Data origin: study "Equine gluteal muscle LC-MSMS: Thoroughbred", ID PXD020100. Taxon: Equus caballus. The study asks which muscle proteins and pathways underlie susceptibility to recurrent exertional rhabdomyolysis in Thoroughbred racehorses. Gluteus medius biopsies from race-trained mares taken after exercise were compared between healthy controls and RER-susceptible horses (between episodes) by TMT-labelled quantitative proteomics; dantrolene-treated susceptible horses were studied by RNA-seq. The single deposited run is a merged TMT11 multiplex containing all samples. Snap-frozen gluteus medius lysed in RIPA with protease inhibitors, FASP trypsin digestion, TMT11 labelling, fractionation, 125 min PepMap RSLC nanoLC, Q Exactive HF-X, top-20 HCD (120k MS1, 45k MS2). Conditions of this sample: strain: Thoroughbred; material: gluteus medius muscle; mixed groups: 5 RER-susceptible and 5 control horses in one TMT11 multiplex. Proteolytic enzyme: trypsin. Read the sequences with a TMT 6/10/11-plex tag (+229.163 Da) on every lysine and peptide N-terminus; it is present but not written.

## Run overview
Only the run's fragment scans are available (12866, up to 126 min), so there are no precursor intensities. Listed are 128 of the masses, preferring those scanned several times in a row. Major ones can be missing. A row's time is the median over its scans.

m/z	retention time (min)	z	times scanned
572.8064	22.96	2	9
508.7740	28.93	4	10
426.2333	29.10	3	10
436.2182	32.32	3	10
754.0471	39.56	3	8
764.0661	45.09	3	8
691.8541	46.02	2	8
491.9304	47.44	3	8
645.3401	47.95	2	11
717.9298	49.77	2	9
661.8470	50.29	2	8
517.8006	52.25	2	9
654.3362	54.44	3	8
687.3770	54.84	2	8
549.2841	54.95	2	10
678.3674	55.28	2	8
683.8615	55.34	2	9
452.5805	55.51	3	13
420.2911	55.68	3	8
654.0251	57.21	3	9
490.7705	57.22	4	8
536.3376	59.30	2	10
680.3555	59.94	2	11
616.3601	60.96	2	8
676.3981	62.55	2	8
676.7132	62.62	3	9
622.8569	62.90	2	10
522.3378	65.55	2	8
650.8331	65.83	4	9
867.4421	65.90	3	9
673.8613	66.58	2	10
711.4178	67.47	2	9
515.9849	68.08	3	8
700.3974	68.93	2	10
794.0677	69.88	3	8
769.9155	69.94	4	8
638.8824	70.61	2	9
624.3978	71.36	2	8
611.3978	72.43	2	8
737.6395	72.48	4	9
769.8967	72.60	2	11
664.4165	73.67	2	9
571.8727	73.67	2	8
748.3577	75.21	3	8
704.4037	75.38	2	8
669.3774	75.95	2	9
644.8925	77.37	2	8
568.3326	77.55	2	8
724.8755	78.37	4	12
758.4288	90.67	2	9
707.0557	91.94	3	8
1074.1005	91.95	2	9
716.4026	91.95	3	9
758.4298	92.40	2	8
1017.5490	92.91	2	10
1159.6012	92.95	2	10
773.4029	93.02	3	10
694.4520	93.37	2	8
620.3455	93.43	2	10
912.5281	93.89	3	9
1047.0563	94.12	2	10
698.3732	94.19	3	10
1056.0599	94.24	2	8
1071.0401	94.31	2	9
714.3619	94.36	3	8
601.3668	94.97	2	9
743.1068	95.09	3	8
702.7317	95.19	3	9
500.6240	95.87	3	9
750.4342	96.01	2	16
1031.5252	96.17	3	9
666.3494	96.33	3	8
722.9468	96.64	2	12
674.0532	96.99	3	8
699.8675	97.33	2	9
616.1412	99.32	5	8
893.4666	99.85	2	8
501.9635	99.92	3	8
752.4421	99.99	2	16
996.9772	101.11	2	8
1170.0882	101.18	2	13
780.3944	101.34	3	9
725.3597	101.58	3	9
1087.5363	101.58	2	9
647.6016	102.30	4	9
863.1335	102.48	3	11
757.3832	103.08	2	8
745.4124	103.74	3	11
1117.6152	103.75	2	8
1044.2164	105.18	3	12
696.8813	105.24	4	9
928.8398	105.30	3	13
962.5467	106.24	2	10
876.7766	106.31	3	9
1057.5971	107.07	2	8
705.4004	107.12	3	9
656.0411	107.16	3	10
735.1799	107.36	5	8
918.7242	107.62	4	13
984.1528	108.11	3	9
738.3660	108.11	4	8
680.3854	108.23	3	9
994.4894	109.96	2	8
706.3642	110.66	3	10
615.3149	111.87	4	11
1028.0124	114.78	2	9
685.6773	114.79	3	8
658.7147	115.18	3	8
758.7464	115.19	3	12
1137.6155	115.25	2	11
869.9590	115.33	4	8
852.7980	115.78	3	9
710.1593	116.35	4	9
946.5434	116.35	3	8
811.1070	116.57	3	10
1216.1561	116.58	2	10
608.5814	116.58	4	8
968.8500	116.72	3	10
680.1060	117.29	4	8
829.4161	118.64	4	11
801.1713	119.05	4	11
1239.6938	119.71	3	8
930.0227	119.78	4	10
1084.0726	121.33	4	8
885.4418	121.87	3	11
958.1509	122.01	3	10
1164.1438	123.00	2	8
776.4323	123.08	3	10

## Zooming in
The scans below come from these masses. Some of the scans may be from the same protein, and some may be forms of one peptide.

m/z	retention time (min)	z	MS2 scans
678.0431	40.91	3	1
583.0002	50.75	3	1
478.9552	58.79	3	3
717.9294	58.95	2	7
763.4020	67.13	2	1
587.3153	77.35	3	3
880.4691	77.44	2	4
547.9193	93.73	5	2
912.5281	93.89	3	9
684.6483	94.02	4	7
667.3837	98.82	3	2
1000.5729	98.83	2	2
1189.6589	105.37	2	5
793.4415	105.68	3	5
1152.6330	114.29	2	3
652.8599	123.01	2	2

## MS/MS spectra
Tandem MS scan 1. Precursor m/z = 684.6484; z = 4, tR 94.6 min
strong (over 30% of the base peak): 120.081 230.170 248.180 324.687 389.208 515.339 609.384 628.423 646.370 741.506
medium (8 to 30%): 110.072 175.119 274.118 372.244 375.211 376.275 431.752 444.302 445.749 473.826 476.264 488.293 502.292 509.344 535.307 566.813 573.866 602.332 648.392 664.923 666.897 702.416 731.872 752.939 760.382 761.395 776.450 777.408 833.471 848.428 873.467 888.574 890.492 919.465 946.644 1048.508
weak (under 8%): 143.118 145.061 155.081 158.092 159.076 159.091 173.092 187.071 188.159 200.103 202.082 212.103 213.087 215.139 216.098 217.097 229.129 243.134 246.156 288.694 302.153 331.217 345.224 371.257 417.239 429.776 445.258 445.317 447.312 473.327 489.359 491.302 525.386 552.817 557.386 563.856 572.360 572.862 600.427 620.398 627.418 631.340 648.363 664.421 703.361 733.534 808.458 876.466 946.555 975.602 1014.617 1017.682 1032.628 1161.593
Fragment assignments: 376.275: y1, 733.534: y2, 445.317: y4^2+, 946.644: y5, 473.826: y5^2+, 1017.682: y6, 509.344: y6^2+, 573.866: y7^2+, 609.384: y8^2+, 666.897: y9^2+, 702.416: y10^2+, 752.939: y11^2+, 502.292: y11^3+, 331.217: b1, 444.302: b2, 515.339: b3, 628.423: b4, 741.506: b5, 888.574: b6, 975.602: b7, 1032.628: b8, 808.458: y12-17^2+, 1014.617: b8-18, 600.427: a4, 216.098: int(SGA), 120.081: Imm-F, 230.170: cleaved tag
Best hit: TLALLFSGAQTADAEAGGVKK
Probability correct: 99%
Source protein: Myosin-2 (MYH2, Q8MJV1)

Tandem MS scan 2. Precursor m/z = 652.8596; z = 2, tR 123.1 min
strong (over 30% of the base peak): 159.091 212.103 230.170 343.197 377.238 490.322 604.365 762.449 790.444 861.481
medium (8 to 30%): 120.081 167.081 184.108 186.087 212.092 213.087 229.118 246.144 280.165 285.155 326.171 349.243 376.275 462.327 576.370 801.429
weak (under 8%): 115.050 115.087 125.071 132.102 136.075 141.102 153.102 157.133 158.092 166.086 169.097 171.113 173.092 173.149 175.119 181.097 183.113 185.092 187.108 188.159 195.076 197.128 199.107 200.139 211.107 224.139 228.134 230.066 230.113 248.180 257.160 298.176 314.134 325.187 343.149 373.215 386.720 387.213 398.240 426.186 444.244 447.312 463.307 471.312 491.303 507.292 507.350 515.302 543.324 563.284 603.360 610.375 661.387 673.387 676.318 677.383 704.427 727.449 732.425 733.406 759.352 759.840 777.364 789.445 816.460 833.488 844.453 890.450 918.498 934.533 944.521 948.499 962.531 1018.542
Fragment assignments: 132.102: y1, 246.144: y2, 343.197: y3, 444.244: y4, 377.238: b1, 490.322: b2, 604.365: b3, 790.444: b4, 861.481: b5, 962.531: b6, 228.134: y2-18, 229.118: y2-17, 325.187: y3-18, 326.171: y3-17, 844.453: b5-17, 944.521: b6-18, 349.243: a1, 462.327: a2, 576.370: a3, 762.449: a4, 833.488: a5, 934.533: a6, 171.113: int(TP-28), 173.092: int(AT), 181.097: int(TP-18), 184.108: int(PN-28), 199.107: int(TP), 212.103: int(PN), 120.081: Imm-F, 159.091: Imm-W, 230.170: cleaved tag
Best hit: FLNWATPNL
Probability correct: 99%
Source protein: Solute carrier family 25 member 20 (SLC25A20, F7DCX4)

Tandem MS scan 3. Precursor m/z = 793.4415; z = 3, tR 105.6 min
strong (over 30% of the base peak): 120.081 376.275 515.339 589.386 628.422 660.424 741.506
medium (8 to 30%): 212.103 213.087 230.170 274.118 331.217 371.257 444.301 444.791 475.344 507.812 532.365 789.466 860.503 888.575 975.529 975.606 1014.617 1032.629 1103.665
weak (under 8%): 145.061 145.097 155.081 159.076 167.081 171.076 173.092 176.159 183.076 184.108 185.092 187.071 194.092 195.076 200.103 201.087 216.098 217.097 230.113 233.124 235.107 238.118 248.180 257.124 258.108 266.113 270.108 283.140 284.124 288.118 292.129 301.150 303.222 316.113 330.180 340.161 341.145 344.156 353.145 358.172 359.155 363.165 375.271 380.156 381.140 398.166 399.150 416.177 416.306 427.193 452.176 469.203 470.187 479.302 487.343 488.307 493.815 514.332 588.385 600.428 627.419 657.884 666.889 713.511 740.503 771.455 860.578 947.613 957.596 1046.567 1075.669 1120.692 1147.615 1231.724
Compared with scan 1, the neutral mass is about 357.26 Da lighter. The peaks in common include that scan's b2, b3, b4, b5, b6, b7, b8 and y1. Shifted by that mass: scan 1's y5 to 589.386 (y4 here), y6 to 660.424 (y5 here).
Fragment assignments: 376.275: y1, 475.344: y2, 532.365: y3, 589.386: y4, 660.424: y5, 789.466: y6, 860.503: y7, 975.529: y8, 1046.567: y9, 1147.615: y10, 331.217: b1, 444.301: b2, 515.339: b3, 628.422: b4, 741.506: b5, 888.575: b6, 975.606: b7, 1032.629: b8, 1103.665: b9, 1231.724: b10, 771.455: y6-18, 957.596: b7-18, 1014.617: b8-18, 303.222: a1, 416.306: a2, 487.343: a3, 600.428: a4, 713.511: a5, 860.578: a6, 947.613: a7, 1075.669: a9, 145.061: int(SG), 145.097: int(TA-28), 155.081: int(TA-18), 159.076: int(AD-28), 173.092: int(TA), 183.076: int(AE-18), 187.071: int(AD), 200.103: int(AQ), 201.087: int(AE), 212.103: int(QT-18), 216.098: int(SGA), 217.097: int(FS-18), 230.113: int(QT), 235.107: int(FS), 257.124: int(GAQ), 258.108: int(ADA), 270.108: int(TAD-18), 274.118: int(FSG-18), 283.140: int(AQT-18), 288.118: int(TAD), 292.129: int(FSG), 301.150: int(AQT), 316.113: int(DAE), 344.156: int(SGAQ), 358.172: int(GAQT), 359.155: int(TADA), 363.165: int(FSGA), 416.177: int(QTAD), 120.081: Imm-F, 230.170: cleaved tag
Best hit: TLALLFSGAQTADAEAGGVK
Probability correct: 99%
Source protein: Myosin-2 (MYH2, Q8MJV1)

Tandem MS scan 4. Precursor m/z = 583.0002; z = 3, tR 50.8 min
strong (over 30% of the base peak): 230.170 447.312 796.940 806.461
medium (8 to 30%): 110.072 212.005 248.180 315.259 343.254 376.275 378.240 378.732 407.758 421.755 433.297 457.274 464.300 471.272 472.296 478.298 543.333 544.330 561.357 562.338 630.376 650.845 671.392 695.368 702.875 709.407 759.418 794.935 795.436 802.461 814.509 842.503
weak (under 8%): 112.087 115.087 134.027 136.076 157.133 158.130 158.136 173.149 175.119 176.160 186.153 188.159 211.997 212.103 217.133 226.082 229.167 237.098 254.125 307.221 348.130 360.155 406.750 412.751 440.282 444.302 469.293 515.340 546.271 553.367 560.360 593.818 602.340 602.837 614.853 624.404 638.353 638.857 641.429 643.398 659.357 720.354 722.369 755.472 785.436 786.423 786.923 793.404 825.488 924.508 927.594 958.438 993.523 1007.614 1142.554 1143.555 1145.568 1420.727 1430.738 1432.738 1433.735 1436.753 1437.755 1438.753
Fragment assignments: 376.275: y1, 447.312: y2, 562.338: y3, 709.407: y4, 806.461: y5, 602.837: y8^2+, 638.353: y9^2+, 702.875: y10^2+, 343.254: b1, 472.296: b2, 543.333: b3, 671.392: b4, 785.436: b5, 471.272: b6^2+, 650.845: b9^2+, 544.330: y3-18, 924.508: b6-17, 315.259: a1, 444.302: a2, 515.340: a3, 643.398: a4, 360.155: int(PFD), 112.087: Imm-R-17, 230.170: cleaved tag, 638.857: y9^2+ iso1
Best hit: IEAQNRPFDAK
Probability correct: 99%
Source protein: Myosin-2 (MYH2, Q8MJV1)

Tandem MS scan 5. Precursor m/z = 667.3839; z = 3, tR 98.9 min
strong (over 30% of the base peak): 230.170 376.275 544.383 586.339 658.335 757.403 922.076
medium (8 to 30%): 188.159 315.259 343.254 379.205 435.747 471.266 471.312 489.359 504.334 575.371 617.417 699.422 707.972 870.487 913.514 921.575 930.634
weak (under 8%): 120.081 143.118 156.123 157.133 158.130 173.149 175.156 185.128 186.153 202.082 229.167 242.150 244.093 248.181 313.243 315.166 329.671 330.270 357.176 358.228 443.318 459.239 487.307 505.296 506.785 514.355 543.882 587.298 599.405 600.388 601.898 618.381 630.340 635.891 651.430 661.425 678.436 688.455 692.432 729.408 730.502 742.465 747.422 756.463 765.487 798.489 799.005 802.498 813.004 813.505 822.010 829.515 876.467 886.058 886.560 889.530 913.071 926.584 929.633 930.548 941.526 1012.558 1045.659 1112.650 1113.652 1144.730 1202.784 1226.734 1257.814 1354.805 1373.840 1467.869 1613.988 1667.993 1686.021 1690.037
Fragment assignments: 376.275: y1, 504.334: y2, 575.371: y3, 688.455: y4, 802.498: y5, 889.530: y6, 459.239: b2, 587.298: b4, 658.335: b5, 757.403: b6, 870.487: b7, 941.526: b8, 1012.558: b9, 487.307: y2-17, 1113.652: y9-17, 1226.734: y10-17, 1467.869: y13-17, 630.340: a5, 729.408: a6, 242.150: int(AAV), 244.093: int(DGA), 315.166: int(SNI), 230.170: cleaved tag
Best hit: NDGAAVLAAVSNIAQK
Probability correct: 99%
Source protein: NADH-ubiquinone oxidoreductase 75 kDa subunit, mitochondrial (NDUFS1, A0A9L0R454)

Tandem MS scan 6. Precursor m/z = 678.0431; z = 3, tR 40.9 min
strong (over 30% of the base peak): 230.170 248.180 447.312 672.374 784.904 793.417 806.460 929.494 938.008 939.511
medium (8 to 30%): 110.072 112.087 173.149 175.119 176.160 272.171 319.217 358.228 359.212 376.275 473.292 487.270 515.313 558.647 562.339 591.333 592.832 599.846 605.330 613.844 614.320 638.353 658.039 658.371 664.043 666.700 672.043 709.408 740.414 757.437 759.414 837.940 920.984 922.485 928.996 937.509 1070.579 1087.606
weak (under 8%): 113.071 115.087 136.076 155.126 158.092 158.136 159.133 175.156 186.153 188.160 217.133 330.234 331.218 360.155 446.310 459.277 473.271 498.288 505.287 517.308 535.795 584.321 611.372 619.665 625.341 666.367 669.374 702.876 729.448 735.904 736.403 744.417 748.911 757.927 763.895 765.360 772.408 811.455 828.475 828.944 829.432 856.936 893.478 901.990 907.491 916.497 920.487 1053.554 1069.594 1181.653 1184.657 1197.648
Relative to scan 4, the neutral mass is about 285.13 Da heavier. Shared peaks include scan 4's y1, y2, y3, y4, y5, y9^2+ and y10^2+. Shifted by that mass, divided by the ion's charge: that scan's b2 to 757.437 (b4 here), b3 to 828.475 (b5 here), b5 to 1070.579 (b7 here), b6^2+ to 613.844 (b8^2+ here), b9^2+ to 793.417 (b11^2+ here).
Fragment assignments: 376.275: y1, 447.312: y2, 562.339: y3, 709.408: y4, 806.460: y5, 638.353: y9^2+, 702.876: y10^2+, 759.414: y11^2+, 558.647: y12^3+, 359.212: b1, 515.313: b2, 757.437: b4, 828.475: b5, 1070.579: b7, 535.795: b7^2+, 613.844: b8^2+, 735.904: b10^2+, 793.417: b11^2+, 473.271: y6-17^2+, 498.288: b2-17, 611.372: b3-17, 740.414: b4-17, 811.455: b5-17, 939.511: b6-17, 1053.554: b7-17, 605.330: b8-17^2+, 784.904: b11-17^2+, 331.218: a1, 729.448: a4, 672.043: precursor-18^3+, 672.374: precursor-17^3+, 360.155: int(PFD), 112.087: Imm-R-17, 230.170: cleaved tag, 736.403: b10^2+ iso1
Best hit: ERIEAQNRPFDAK
Probability correct: 99%
Source protein: Myosin-2 (MYH2, Q8MJV1)

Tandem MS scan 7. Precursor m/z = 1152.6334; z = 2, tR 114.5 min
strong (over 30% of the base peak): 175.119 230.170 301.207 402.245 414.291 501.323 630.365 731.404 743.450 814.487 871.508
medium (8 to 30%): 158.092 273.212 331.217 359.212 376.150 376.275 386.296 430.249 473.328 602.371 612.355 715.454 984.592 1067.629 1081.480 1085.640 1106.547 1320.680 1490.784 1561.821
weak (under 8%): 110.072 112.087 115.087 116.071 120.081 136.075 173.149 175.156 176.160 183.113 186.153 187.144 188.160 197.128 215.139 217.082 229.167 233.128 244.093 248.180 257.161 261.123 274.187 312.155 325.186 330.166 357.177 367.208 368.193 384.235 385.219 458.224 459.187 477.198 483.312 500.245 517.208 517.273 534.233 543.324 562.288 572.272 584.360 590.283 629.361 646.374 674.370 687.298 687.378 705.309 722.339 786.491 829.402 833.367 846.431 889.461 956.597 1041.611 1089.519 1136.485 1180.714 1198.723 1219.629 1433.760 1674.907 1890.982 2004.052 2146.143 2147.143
Fragment assignments: 175.119: y1, 274.187: y2, 402.245: y3, 517.273: y4, 731.404: y6, 846.431: y7, 1106.547: y9, 1219.629: y10, 1320.680: y11, 1433.760: y12, 1490.784: y13, 1561.821: y14, 1890.982: y17, 2004.052: y18, 301.207: b1, 414.291: b2, 501.323: b3, 630.365: b4, 743.450: b5, 814.487: b6, 871.508: b7, 984.592: b8, 1085.640: b9, 1198.723: b10, 1674.907: b14, 158.092: y1-17, 257.161: y2-17, 384.235: y3-18, 385.219: y3-17, 500.245: y4-17, 829.402: y7-17, 1089.519: y9-17, 483.312: b3-18, 612.355: b4-18, 1067.629: b9-18, 1180.714: b10-18, 273.212: a1, 386.296: a2, 473.328: a3, 602.371: a4, 715.454: a5, 786.491: a6, 956.597: a8, 187.144: int(IT-28), 197.128: int(IT-18), 215.139: int(IT), 217.082: int(SE), 233.128: int(PY-28), 244.093: int(DQ), 261.123: int(PY), 312.155: int(LSE-18), 330.166: int(LSE), 357.177: int(LDQ), 376.150: int(PYD), 458.224: int(TLDQ), 477.198: int(PYDT), 590.283: int(PYDTL), 705.309: int(PYDTLD), 112.087: Imm-R-17, 136.075: Imm-Y, 230.170: cleaved tag
Best hit: ALSEIAGITLPYDTLDQVR
Probability correct: 99%
Source protein: NADH-ubiquinone oxidoreductase 75 kDa subunit, mitochondrial (NDUFS1, A0A9L0R454)

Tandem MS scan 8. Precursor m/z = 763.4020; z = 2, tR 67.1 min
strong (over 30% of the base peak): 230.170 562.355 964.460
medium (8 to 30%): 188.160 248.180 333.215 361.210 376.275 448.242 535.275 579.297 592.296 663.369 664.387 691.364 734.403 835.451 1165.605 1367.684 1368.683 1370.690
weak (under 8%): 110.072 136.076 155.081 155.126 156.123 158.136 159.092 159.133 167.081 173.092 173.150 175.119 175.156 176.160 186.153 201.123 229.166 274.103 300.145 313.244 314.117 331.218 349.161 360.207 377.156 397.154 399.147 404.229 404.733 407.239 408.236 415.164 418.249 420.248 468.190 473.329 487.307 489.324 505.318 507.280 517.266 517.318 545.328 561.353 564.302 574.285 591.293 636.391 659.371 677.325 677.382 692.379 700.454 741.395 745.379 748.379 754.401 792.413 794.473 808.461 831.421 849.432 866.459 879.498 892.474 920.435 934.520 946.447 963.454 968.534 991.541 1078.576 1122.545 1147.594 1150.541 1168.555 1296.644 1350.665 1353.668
Fragment assignments: 376.275: y1, 562.355: y2, 677.382: y3, 734.403: y4, 835.451: y5, 934.520: y6, 991.541: y7, 1078.576: y8, 1165.605: y9, 361.210: b1, 448.242: b2, 535.275: b3, 592.296: b4, 691.364: b5, 792.413: b6, 849.432: b7, 964.460: b8, 1150.541: b9, 545.328: y2-17, 659.371: y3-18, 1147.594: y9-18, 517.266: b3-18, 574.285: b4-18, 831.421: b7-18, 946.447: b8-18, 333.215: a1, 420.248: a2, 507.280: a3, 564.302: a4, 663.369: a5, 1122.545: a9, 754.401: precursor-18^2+, 201.123: int(VT), 274.103: int(TGD), 159.092: Imm-W, 230.170: cleaved tag
Best hit: MSSGVTGDWK
Probability correct: 99%
Source protein: NADH-ubiquinone oxidoreductase 75 kDa subunit, mitochondrial (NDUFS1, A0A9L0R454)

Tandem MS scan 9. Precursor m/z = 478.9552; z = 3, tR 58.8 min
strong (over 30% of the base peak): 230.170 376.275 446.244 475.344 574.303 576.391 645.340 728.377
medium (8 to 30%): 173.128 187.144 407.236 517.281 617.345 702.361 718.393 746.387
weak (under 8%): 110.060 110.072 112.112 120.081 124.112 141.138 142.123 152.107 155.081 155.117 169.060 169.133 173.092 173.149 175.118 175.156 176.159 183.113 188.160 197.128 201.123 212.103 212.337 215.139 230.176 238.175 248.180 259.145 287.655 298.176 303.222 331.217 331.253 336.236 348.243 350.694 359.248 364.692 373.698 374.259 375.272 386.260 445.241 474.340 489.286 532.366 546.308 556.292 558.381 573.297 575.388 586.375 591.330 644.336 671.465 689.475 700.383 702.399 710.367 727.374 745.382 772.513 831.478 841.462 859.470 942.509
Fragment assignments: 376.275: y1, 475.344: y2, 238.175: y2^2+, 576.391: y3, 689.475: y4, 331.217: b1, 446.244: b2, 517.281: b3, 574.303: b4, 645.340: b5, 746.387: b6, 859.470: b7, 359.248: y1-17, 558.381: y3-18, 671.465: y4-18, 336.236: y4-18^2+, 772.513: y5-18, 556.292: b4-18, 728.377: b6-18, 841.462: b7-18, 942.509: b8-18, 303.222: a1, 489.286: a3, 546.308: a4, 617.345: a5, 718.393: a6, 831.478: a7, 155.081: int(AT-18), 173.092: int(AT), 173.128: int(TV-28), 183.113: int(TV-18), 187.144: int(TL-28), 197.128: int(TL-18), 201.123: int(TV), 215.139: int(TL), 230.170: cleaved tag
Best hit: TDAGATLTVK
Probability correct: 99%
Source protein: Myosin-2 (MYH2, Q8MJV1)

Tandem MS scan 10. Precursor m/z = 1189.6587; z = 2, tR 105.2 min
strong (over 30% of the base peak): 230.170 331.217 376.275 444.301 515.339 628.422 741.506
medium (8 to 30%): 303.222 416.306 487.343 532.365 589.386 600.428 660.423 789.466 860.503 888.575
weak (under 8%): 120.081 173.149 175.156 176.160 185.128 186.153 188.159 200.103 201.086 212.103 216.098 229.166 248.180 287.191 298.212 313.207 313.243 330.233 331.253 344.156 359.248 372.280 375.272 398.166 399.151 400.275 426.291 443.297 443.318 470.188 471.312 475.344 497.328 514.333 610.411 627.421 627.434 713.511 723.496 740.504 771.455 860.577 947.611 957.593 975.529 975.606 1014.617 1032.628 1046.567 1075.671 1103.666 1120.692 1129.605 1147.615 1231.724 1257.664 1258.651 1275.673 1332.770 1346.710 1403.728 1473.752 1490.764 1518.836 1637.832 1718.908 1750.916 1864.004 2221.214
Same neutral mass as scan 3, in a different charge state and at about the same time. The peaks in common include that scan's y3, y4, y5, y6, y7, y8, y9 and y10.
Fragment assignments: 376.275: y1, 475.344: y2, 532.365: y3, 589.386: y4, 660.423: y5, 789.466: y6, 860.503: y7, 975.529: y8, 1046.567: y9, 1147.615: y10, 1275.673: y11, 1346.710: y12, 1403.728: y13, 1490.764: y14, 1637.832: y15, 1750.916: y16, 1864.004: y17, 331.217: b1, 444.301: b2, 515.339: b3, 628.422: b4, 741.506: b5, 888.575: b6, 975.606: b7, 1032.628: b8, 1103.666: b9, 1231.724: b10, 1332.770: b11, 1518.836: b13, 1718.908: b15, 359.248: y1-17, 771.455: y6-18, 1129.605: y10-18, 1257.664: y11-18, 1258.651: y11-17, 426.291: b2-18, 497.328: b3-18, 610.411: b4-18, 723.496: b5-18, 957.593: b7-18, 1014.617: b8-18, 303.222: a1, 416.306: a2, 487.343: a3, 600.428: a4, 713.511: a5, 860.577: a6, 947.611: a7, 1075.671: a9, 185.128: int(LA), 200.103: int(AQ), 201.086: int(AE), 216.098: int(SGA), 298.212: int(LAL), 344.156: int(SGAQ), 120.081: Imm-F, 230.170: cleaved tag
Best hit: TLALLFSGAQTADAEAGGVK
Probability correct: 99%
Source protein: Myosin-2 (MYH2, Q8MJV1)

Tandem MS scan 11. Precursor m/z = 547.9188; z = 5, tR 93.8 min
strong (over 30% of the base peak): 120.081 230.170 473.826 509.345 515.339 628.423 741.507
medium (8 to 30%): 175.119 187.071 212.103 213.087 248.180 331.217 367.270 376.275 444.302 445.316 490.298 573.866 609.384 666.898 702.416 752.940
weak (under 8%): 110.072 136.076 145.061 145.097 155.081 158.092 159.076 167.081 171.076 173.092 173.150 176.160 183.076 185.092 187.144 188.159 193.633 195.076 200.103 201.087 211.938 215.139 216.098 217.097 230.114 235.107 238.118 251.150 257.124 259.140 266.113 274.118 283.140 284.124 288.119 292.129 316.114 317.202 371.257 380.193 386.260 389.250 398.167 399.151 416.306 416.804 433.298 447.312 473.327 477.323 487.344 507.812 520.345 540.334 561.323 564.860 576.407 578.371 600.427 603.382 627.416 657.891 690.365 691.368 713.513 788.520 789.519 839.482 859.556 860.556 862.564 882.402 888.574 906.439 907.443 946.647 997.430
Same neutral mass as scan 1, in a different charge state. The peaks in common include that scan's y5, y5^2+, y6^2+, y7^2+, y8^2+, y9^2+, y10^2+ and y11^2+.
Fragment assignments: 376.275: y1, 367.270: y2^2+, 416.804: y3^2+, 445.316: y4^2+, 946.647: y5, 473.826: y5^2+, 509.345: y6^2+, 573.866: y7^2+, 609.384: y8^2+, 666.898: y9^2+, 702.416: y10^2+, 752.940: y11^2+, 331.217: b1, 444.302: b2, 515.339: b3, 628.423: b4, 741.507: b5, 888.574: b6, 564.860: y7-18^2+, 657.891: y9-18^2+, 416.306: a2, 487.344: a3, 600.427: a4, 713.513: a5, 145.061: int(SG), 145.097: int(TA-28), 155.081: int(TA-18), 159.076: int(AD-28), 173.092: int(TA), 183.076: int(AE-18), 187.071: int(AD), 200.103: int(AQ), 201.087: int(AE), 212.103: int(QT-18), 216.098: int(SGA), 217.097: int(FS-18), 230.114: int(QT), 235.107: int(FS), 257.124: int(GAQ), 274.118: int(FSG-18), 288.119: int(TAD), 292.129: int(FSG), 316.114: int(DAE), 120.081: Imm-F, 230.170: cleaved tag
Best hit: TLALLFSGAQTADAEAGGVKK
Probability correct: 99%
Source protein: Myosin-2 (MYH2, Q8MJV1)

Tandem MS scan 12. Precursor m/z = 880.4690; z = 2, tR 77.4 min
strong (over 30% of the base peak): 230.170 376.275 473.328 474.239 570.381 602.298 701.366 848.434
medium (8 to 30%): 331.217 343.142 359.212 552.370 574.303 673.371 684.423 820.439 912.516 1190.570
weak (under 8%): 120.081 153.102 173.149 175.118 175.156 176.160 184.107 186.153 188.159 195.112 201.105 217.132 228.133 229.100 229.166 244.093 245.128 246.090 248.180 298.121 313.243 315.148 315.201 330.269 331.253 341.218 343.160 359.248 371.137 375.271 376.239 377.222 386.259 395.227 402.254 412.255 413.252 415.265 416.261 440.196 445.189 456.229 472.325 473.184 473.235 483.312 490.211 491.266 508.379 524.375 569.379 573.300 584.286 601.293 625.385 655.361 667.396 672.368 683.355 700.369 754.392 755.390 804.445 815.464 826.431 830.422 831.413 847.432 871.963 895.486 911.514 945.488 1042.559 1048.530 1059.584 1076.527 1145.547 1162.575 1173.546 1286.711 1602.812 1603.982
Fragment assignments: 376.275: y1, 473.328: y2, 570.381: y3, 684.423: y4, 815.464: y5, 912.516: y6, 1059.584: y7, 1286.711: y9, 359.212: b1, 474.239: b2, 602.298: b3, 701.366: b4, 848.434: b5, 945.488: b6, 1076.527: b7, 1190.570: b8, 359.248: y1-17, 552.370: y3-18, 667.396: y4-17, 895.486: y6-17, 1042.559: y7-17, 456.229: b2-18, 584.286: b3-18, 683.355: b4-18, 830.422: b5-18, 831.413: b5-17, 1173.546: b8-17, 331.217: a1, 574.303: a3, 673.371: a4, 820.439: a5, 1048.530: a7, 1162.575: a8, 871.963: precursor-17^2+, 195.112: int(PP), 201.105: int(PM-28), 217.132: int(FP-28), 228.133: int(QV), 229.100: int(PM), 244.093: int(DQ), 245.128: int(FP), 246.090: int(MN), 343.142: int(PMN), 343.160: int(DQV), 440.196: int(PMNP), 490.211: int(FPMN), 120.081: Imm-F, 230.170: cleaved tag
Best hit: EDQVFPMNPPK
Probability correct: 99%
Source protein: Myosin-2 (MYH2, Q8MJV1)

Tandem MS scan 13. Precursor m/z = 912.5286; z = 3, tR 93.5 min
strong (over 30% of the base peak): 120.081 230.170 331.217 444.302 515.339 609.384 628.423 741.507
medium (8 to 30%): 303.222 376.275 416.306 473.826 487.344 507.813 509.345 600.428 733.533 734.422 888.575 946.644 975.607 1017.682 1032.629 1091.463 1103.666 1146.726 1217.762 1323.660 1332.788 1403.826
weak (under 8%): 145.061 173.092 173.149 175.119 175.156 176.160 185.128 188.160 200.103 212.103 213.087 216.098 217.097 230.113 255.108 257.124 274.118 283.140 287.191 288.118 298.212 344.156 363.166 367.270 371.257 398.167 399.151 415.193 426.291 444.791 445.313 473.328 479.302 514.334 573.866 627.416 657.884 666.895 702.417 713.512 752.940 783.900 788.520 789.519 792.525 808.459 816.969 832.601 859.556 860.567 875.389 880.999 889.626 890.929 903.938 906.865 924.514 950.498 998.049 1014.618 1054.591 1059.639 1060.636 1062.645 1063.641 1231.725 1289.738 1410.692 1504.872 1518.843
Same neutral mass as scan 1, in a different charge state. Recurring here: that scan's y5^2+, y6, y6^2+, y7^2+, y8^2+, y9^2+, y10^2+ and y11^2+.
Fragment assignments: 376.275: y1, 733.533: y2, 367.270: y2^2+, 832.601: y3, 889.626: y4, 445.313: y4^2+, 946.644: y5, 473.826: y5^2+, 1017.682: y6, 509.345: y6^2+, 1146.726: y7, 573.866: y7^2+, 1217.762: y8, 609.384: y8^2+, 666.895: y9^2+, 702.417: y10^2+, 1504.872: y11, 752.940: y11^2+, 816.969: y12^2+, 880.999: y14^2+, 924.514: y15^2+, 998.049: y16^2+, 1054.591: y17^2+, 331.217: b1, 444.302: b2, 515.339: b3, 628.423: b4, 741.507: b5, 888.575: b6, 975.607: b7, 1032.629: b8, 1103.666: b9, 1231.725: b10, 1518.843: b13, 808.459: y12-17^2+, 426.291: b2-18, 1014.618: b8-18, 303.222: a1, 416.306: a2, 487.344: a3, 600.428: a4, 713.512: a5, 906.865: precursor-17^3+, 145.061: int(SG), 173.092: int(TA), 185.128: int(LA), 200.103: int(AQ), 212.103: int(QT-18), 216.098: int(SGA), 230.113: int(QT), 257.124: int(GAQ), 288.118: int(TAD), 298.212: int(LAL), 344.156: int(SGAQ), 363.166: int(FSGA), 120.081: Imm-F, 230.170: cleaved tag
Best hit: TLALLFSGAQTADAEAGGVKK
Probability correct: 99%
Source protein: Myosin-2 (MYH2, Q8MJV1)

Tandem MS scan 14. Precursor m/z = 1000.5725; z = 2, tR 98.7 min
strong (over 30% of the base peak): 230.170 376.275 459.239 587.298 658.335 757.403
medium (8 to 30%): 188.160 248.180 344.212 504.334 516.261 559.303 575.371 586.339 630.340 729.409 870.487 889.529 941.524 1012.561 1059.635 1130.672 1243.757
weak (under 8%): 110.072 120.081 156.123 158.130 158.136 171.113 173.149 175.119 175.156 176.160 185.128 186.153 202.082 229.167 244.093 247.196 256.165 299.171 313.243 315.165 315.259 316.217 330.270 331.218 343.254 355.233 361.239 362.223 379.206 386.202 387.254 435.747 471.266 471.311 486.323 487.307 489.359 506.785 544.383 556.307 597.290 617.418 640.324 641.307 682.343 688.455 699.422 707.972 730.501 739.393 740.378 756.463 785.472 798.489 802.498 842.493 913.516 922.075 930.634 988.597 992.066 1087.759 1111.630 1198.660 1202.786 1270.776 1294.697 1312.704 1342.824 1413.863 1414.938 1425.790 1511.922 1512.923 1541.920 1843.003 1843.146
Same neutral mass as scan 5, at another charge and at about the same time. Recurring here: that scan's b8, b9, y1, y2, y3, y4, y5 and y6.
Fragment assignments: 376.275: y1, 504.334: y2, 575.371: y3, 688.455: y4, 802.498: y5, 889.529: y6, 988.597: y7, 1059.635: y8, 1130.672: y9, 1243.757: y10, 1342.824: y11, 1413.863: y12, 1541.920: y14, 344.212: b1, 459.239: b2, 516.261: b3, 587.298: b4, 658.335: b5, 757.403: b6, 870.487: b7, 941.524: b8, 1012.561: b9, 1111.630: b10, 1198.660: b11, 1312.704: b12, 1425.790: b13, 486.323: y2-18, 487.307: y2-17, 785.472: y5-17, 640.324: b5-18, 641.307: b5-17, 739.393: b6-18, 740.378: b6-17, 1294.697: b12-18, 316.217: a1, 559.303: a4, 630.340: a5, 729.409: a6, 842.493: a7, 992.066: precursor-17^2+, 171.113: int(AV), 185.128: int(LA), 202.082: int(SN), 244.093: int(DGA), 256.165: int(LAA), 299.171: int(NIA), 315.165: int(SNI), 355.233: int(AAVL), 386.202: int(SNIA), 230.170: cleaved tag
Best hit: NDGAAVLAAVSNIAQK
Probability correct: 99%
Source protein: NADH-ubiquinone oxidoreductase 75 kDa subunit, mitochondrial (NDUFS1, A0A9L0R454)

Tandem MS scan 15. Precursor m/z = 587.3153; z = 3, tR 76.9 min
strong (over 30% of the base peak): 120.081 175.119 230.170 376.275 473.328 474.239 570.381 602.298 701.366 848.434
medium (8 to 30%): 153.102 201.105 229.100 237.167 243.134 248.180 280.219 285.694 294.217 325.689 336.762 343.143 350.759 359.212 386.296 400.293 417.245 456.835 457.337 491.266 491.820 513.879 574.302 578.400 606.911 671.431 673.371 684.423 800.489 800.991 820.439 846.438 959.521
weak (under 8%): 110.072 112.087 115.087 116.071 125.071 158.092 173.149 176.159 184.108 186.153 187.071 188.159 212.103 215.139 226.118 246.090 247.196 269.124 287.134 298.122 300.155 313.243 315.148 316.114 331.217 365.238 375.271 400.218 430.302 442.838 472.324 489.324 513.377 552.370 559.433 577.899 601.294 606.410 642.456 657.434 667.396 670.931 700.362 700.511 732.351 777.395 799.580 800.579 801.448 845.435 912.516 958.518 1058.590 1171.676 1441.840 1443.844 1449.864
Same neutral mass as scan 12, at another charge and at about the same time. The peaks in common include scan 12's b3, b4, b5, y1, y2, y3, y4 and y6.
Fragment assignments: 376.275: y1, 473.328: y2, 237.167: y2^2+, 570.381: y3, 285.694: y3^2+, 684.423: y4, 912.516: y6, 359.212: b1, 474.239: b2, 602.298: b3, 701.366: b4, 848.434: b5, 552.370: y3-18, 667.396: y4-17, 331.217: a1, 574.302: a3, 673.371: a4, 820.439: a5, 184.108: int(NP-28), 201.105: int(PM-28), 212.103: int(NP), 229.100: int(PM), 246.090: int(MN), 343.143: int(PMN), 120.081: Imm-F, 230.170: cleaved tag
Best hit: EDQVFPMNPPK
Probability correct: 99%
Source protein: Myosin-2 (MYH2, Q8MJV1)
Probable co-eluting peptide: KLVILEGELER (3+, m/z 586.36): 175.119: y1, 417.245: y3, 700.511: b2, 732.351: y6, 799.580: b3, 845.435: y7, 958.518: y8

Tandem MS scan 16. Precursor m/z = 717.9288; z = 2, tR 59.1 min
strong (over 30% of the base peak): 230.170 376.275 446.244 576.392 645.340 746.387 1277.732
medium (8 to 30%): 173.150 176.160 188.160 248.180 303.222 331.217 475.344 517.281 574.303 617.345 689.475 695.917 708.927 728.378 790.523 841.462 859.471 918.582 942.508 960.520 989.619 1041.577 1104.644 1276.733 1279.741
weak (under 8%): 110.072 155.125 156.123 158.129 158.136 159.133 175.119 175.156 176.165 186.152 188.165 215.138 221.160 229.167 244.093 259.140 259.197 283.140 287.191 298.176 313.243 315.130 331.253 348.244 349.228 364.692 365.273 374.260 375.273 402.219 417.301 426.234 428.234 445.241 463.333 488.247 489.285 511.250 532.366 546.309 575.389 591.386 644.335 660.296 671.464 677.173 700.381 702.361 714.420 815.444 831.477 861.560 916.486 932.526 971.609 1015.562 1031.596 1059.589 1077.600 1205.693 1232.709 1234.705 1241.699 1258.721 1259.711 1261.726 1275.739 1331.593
The same neutral mass as scan 9, in a different charge state and at about the same time. Shared peaks include that scan's b4, b5, b6, b7, y1, y2, y3 and y4.
Fragment assignments: 376.275: y1, 475.344: y2, 576.392: y3, 689.475: y4, 790.523: y5, 861.560: y6, 918.582: y7, 989.619: y8, 1104.644: y9, 331.217: b1, 446.244: b2, 517.281: b3, 574.303: b4, 645.340: b5, 746.387: b6, 859.471: b7, 960.520: b8, 1059.589: b9, 671.464: y4-18, 971.609: y8-18, 428.234: b2-18, 728.378: b6-18, 841.462: b7-18, 942.508: b8-18, 1041.577: b9-18, 303.222: a1, 489.285: a3, 546.309: a4, 617.345: a5, 831.477: a7, 932.526: a8, 1031.596: a9, 708.927: precursor-18^2+, 215.138: int(TL), 244.093: int(DAG), 315.130: int(DAGA), 230.170: cleaved tag
Best hit: TDAGATLTVK
Probability correct: 99%
Source protein: Myosin-2 (MYH2, Q8MJV1)

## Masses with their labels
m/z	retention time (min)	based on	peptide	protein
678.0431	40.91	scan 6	ERIEAQNRPFDAK	MYH2
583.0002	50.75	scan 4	IEAQNRPFDAK	MYH2
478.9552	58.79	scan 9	TDAGATLTVK	MYH2
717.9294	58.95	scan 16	TDAGATLTVK	MYH2
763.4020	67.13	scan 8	MSSGVTGDWK	NDUFS1
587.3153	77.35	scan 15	EDQVFPMNPPK	MYH2
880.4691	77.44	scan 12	EDQVFPMNPPK	MYH2
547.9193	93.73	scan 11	TLALLFSGAQTADAEAGGVKK	MYH2
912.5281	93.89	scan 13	TLALLFSGAQTADAEAGGVKK	MYH2
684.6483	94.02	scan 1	TLALLFSGAQTADAEAGGVKK	MYH2
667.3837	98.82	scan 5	NDGAAVLAAVSNIAQK	NDUFS1
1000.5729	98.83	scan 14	NDGAAVLAAVSNIAQK	NDUFS1
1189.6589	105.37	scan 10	TLALLFSGAQTADAEAGGVK	MYH2
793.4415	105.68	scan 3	TLALLFSGAQTADAEAGGVK	MYH2
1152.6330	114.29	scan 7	ALSEIAGITLPYDTLDQVR	NDUFS1
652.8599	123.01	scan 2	FLNWATPNL	SLC25A20

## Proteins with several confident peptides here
- Scans 1, 3, 4, 6, 9, 10, 11, 12, 13, 15 and 16: 6 peptides of Myosin-2 (MYH2, Q8MJV1). These scans cover residues 23-35, 64-84 and 617-637 of its 1937 residues.
- Scans 5, 7, 8 and 14: 3 peptides of NADH-ubiquinone oxidoreductase 75 kDa subunit, mitochondrial (NDUFS1, A0A9L0R454). These scans cover residues 572-587, 590-599 and 713-731 of its 815 residues.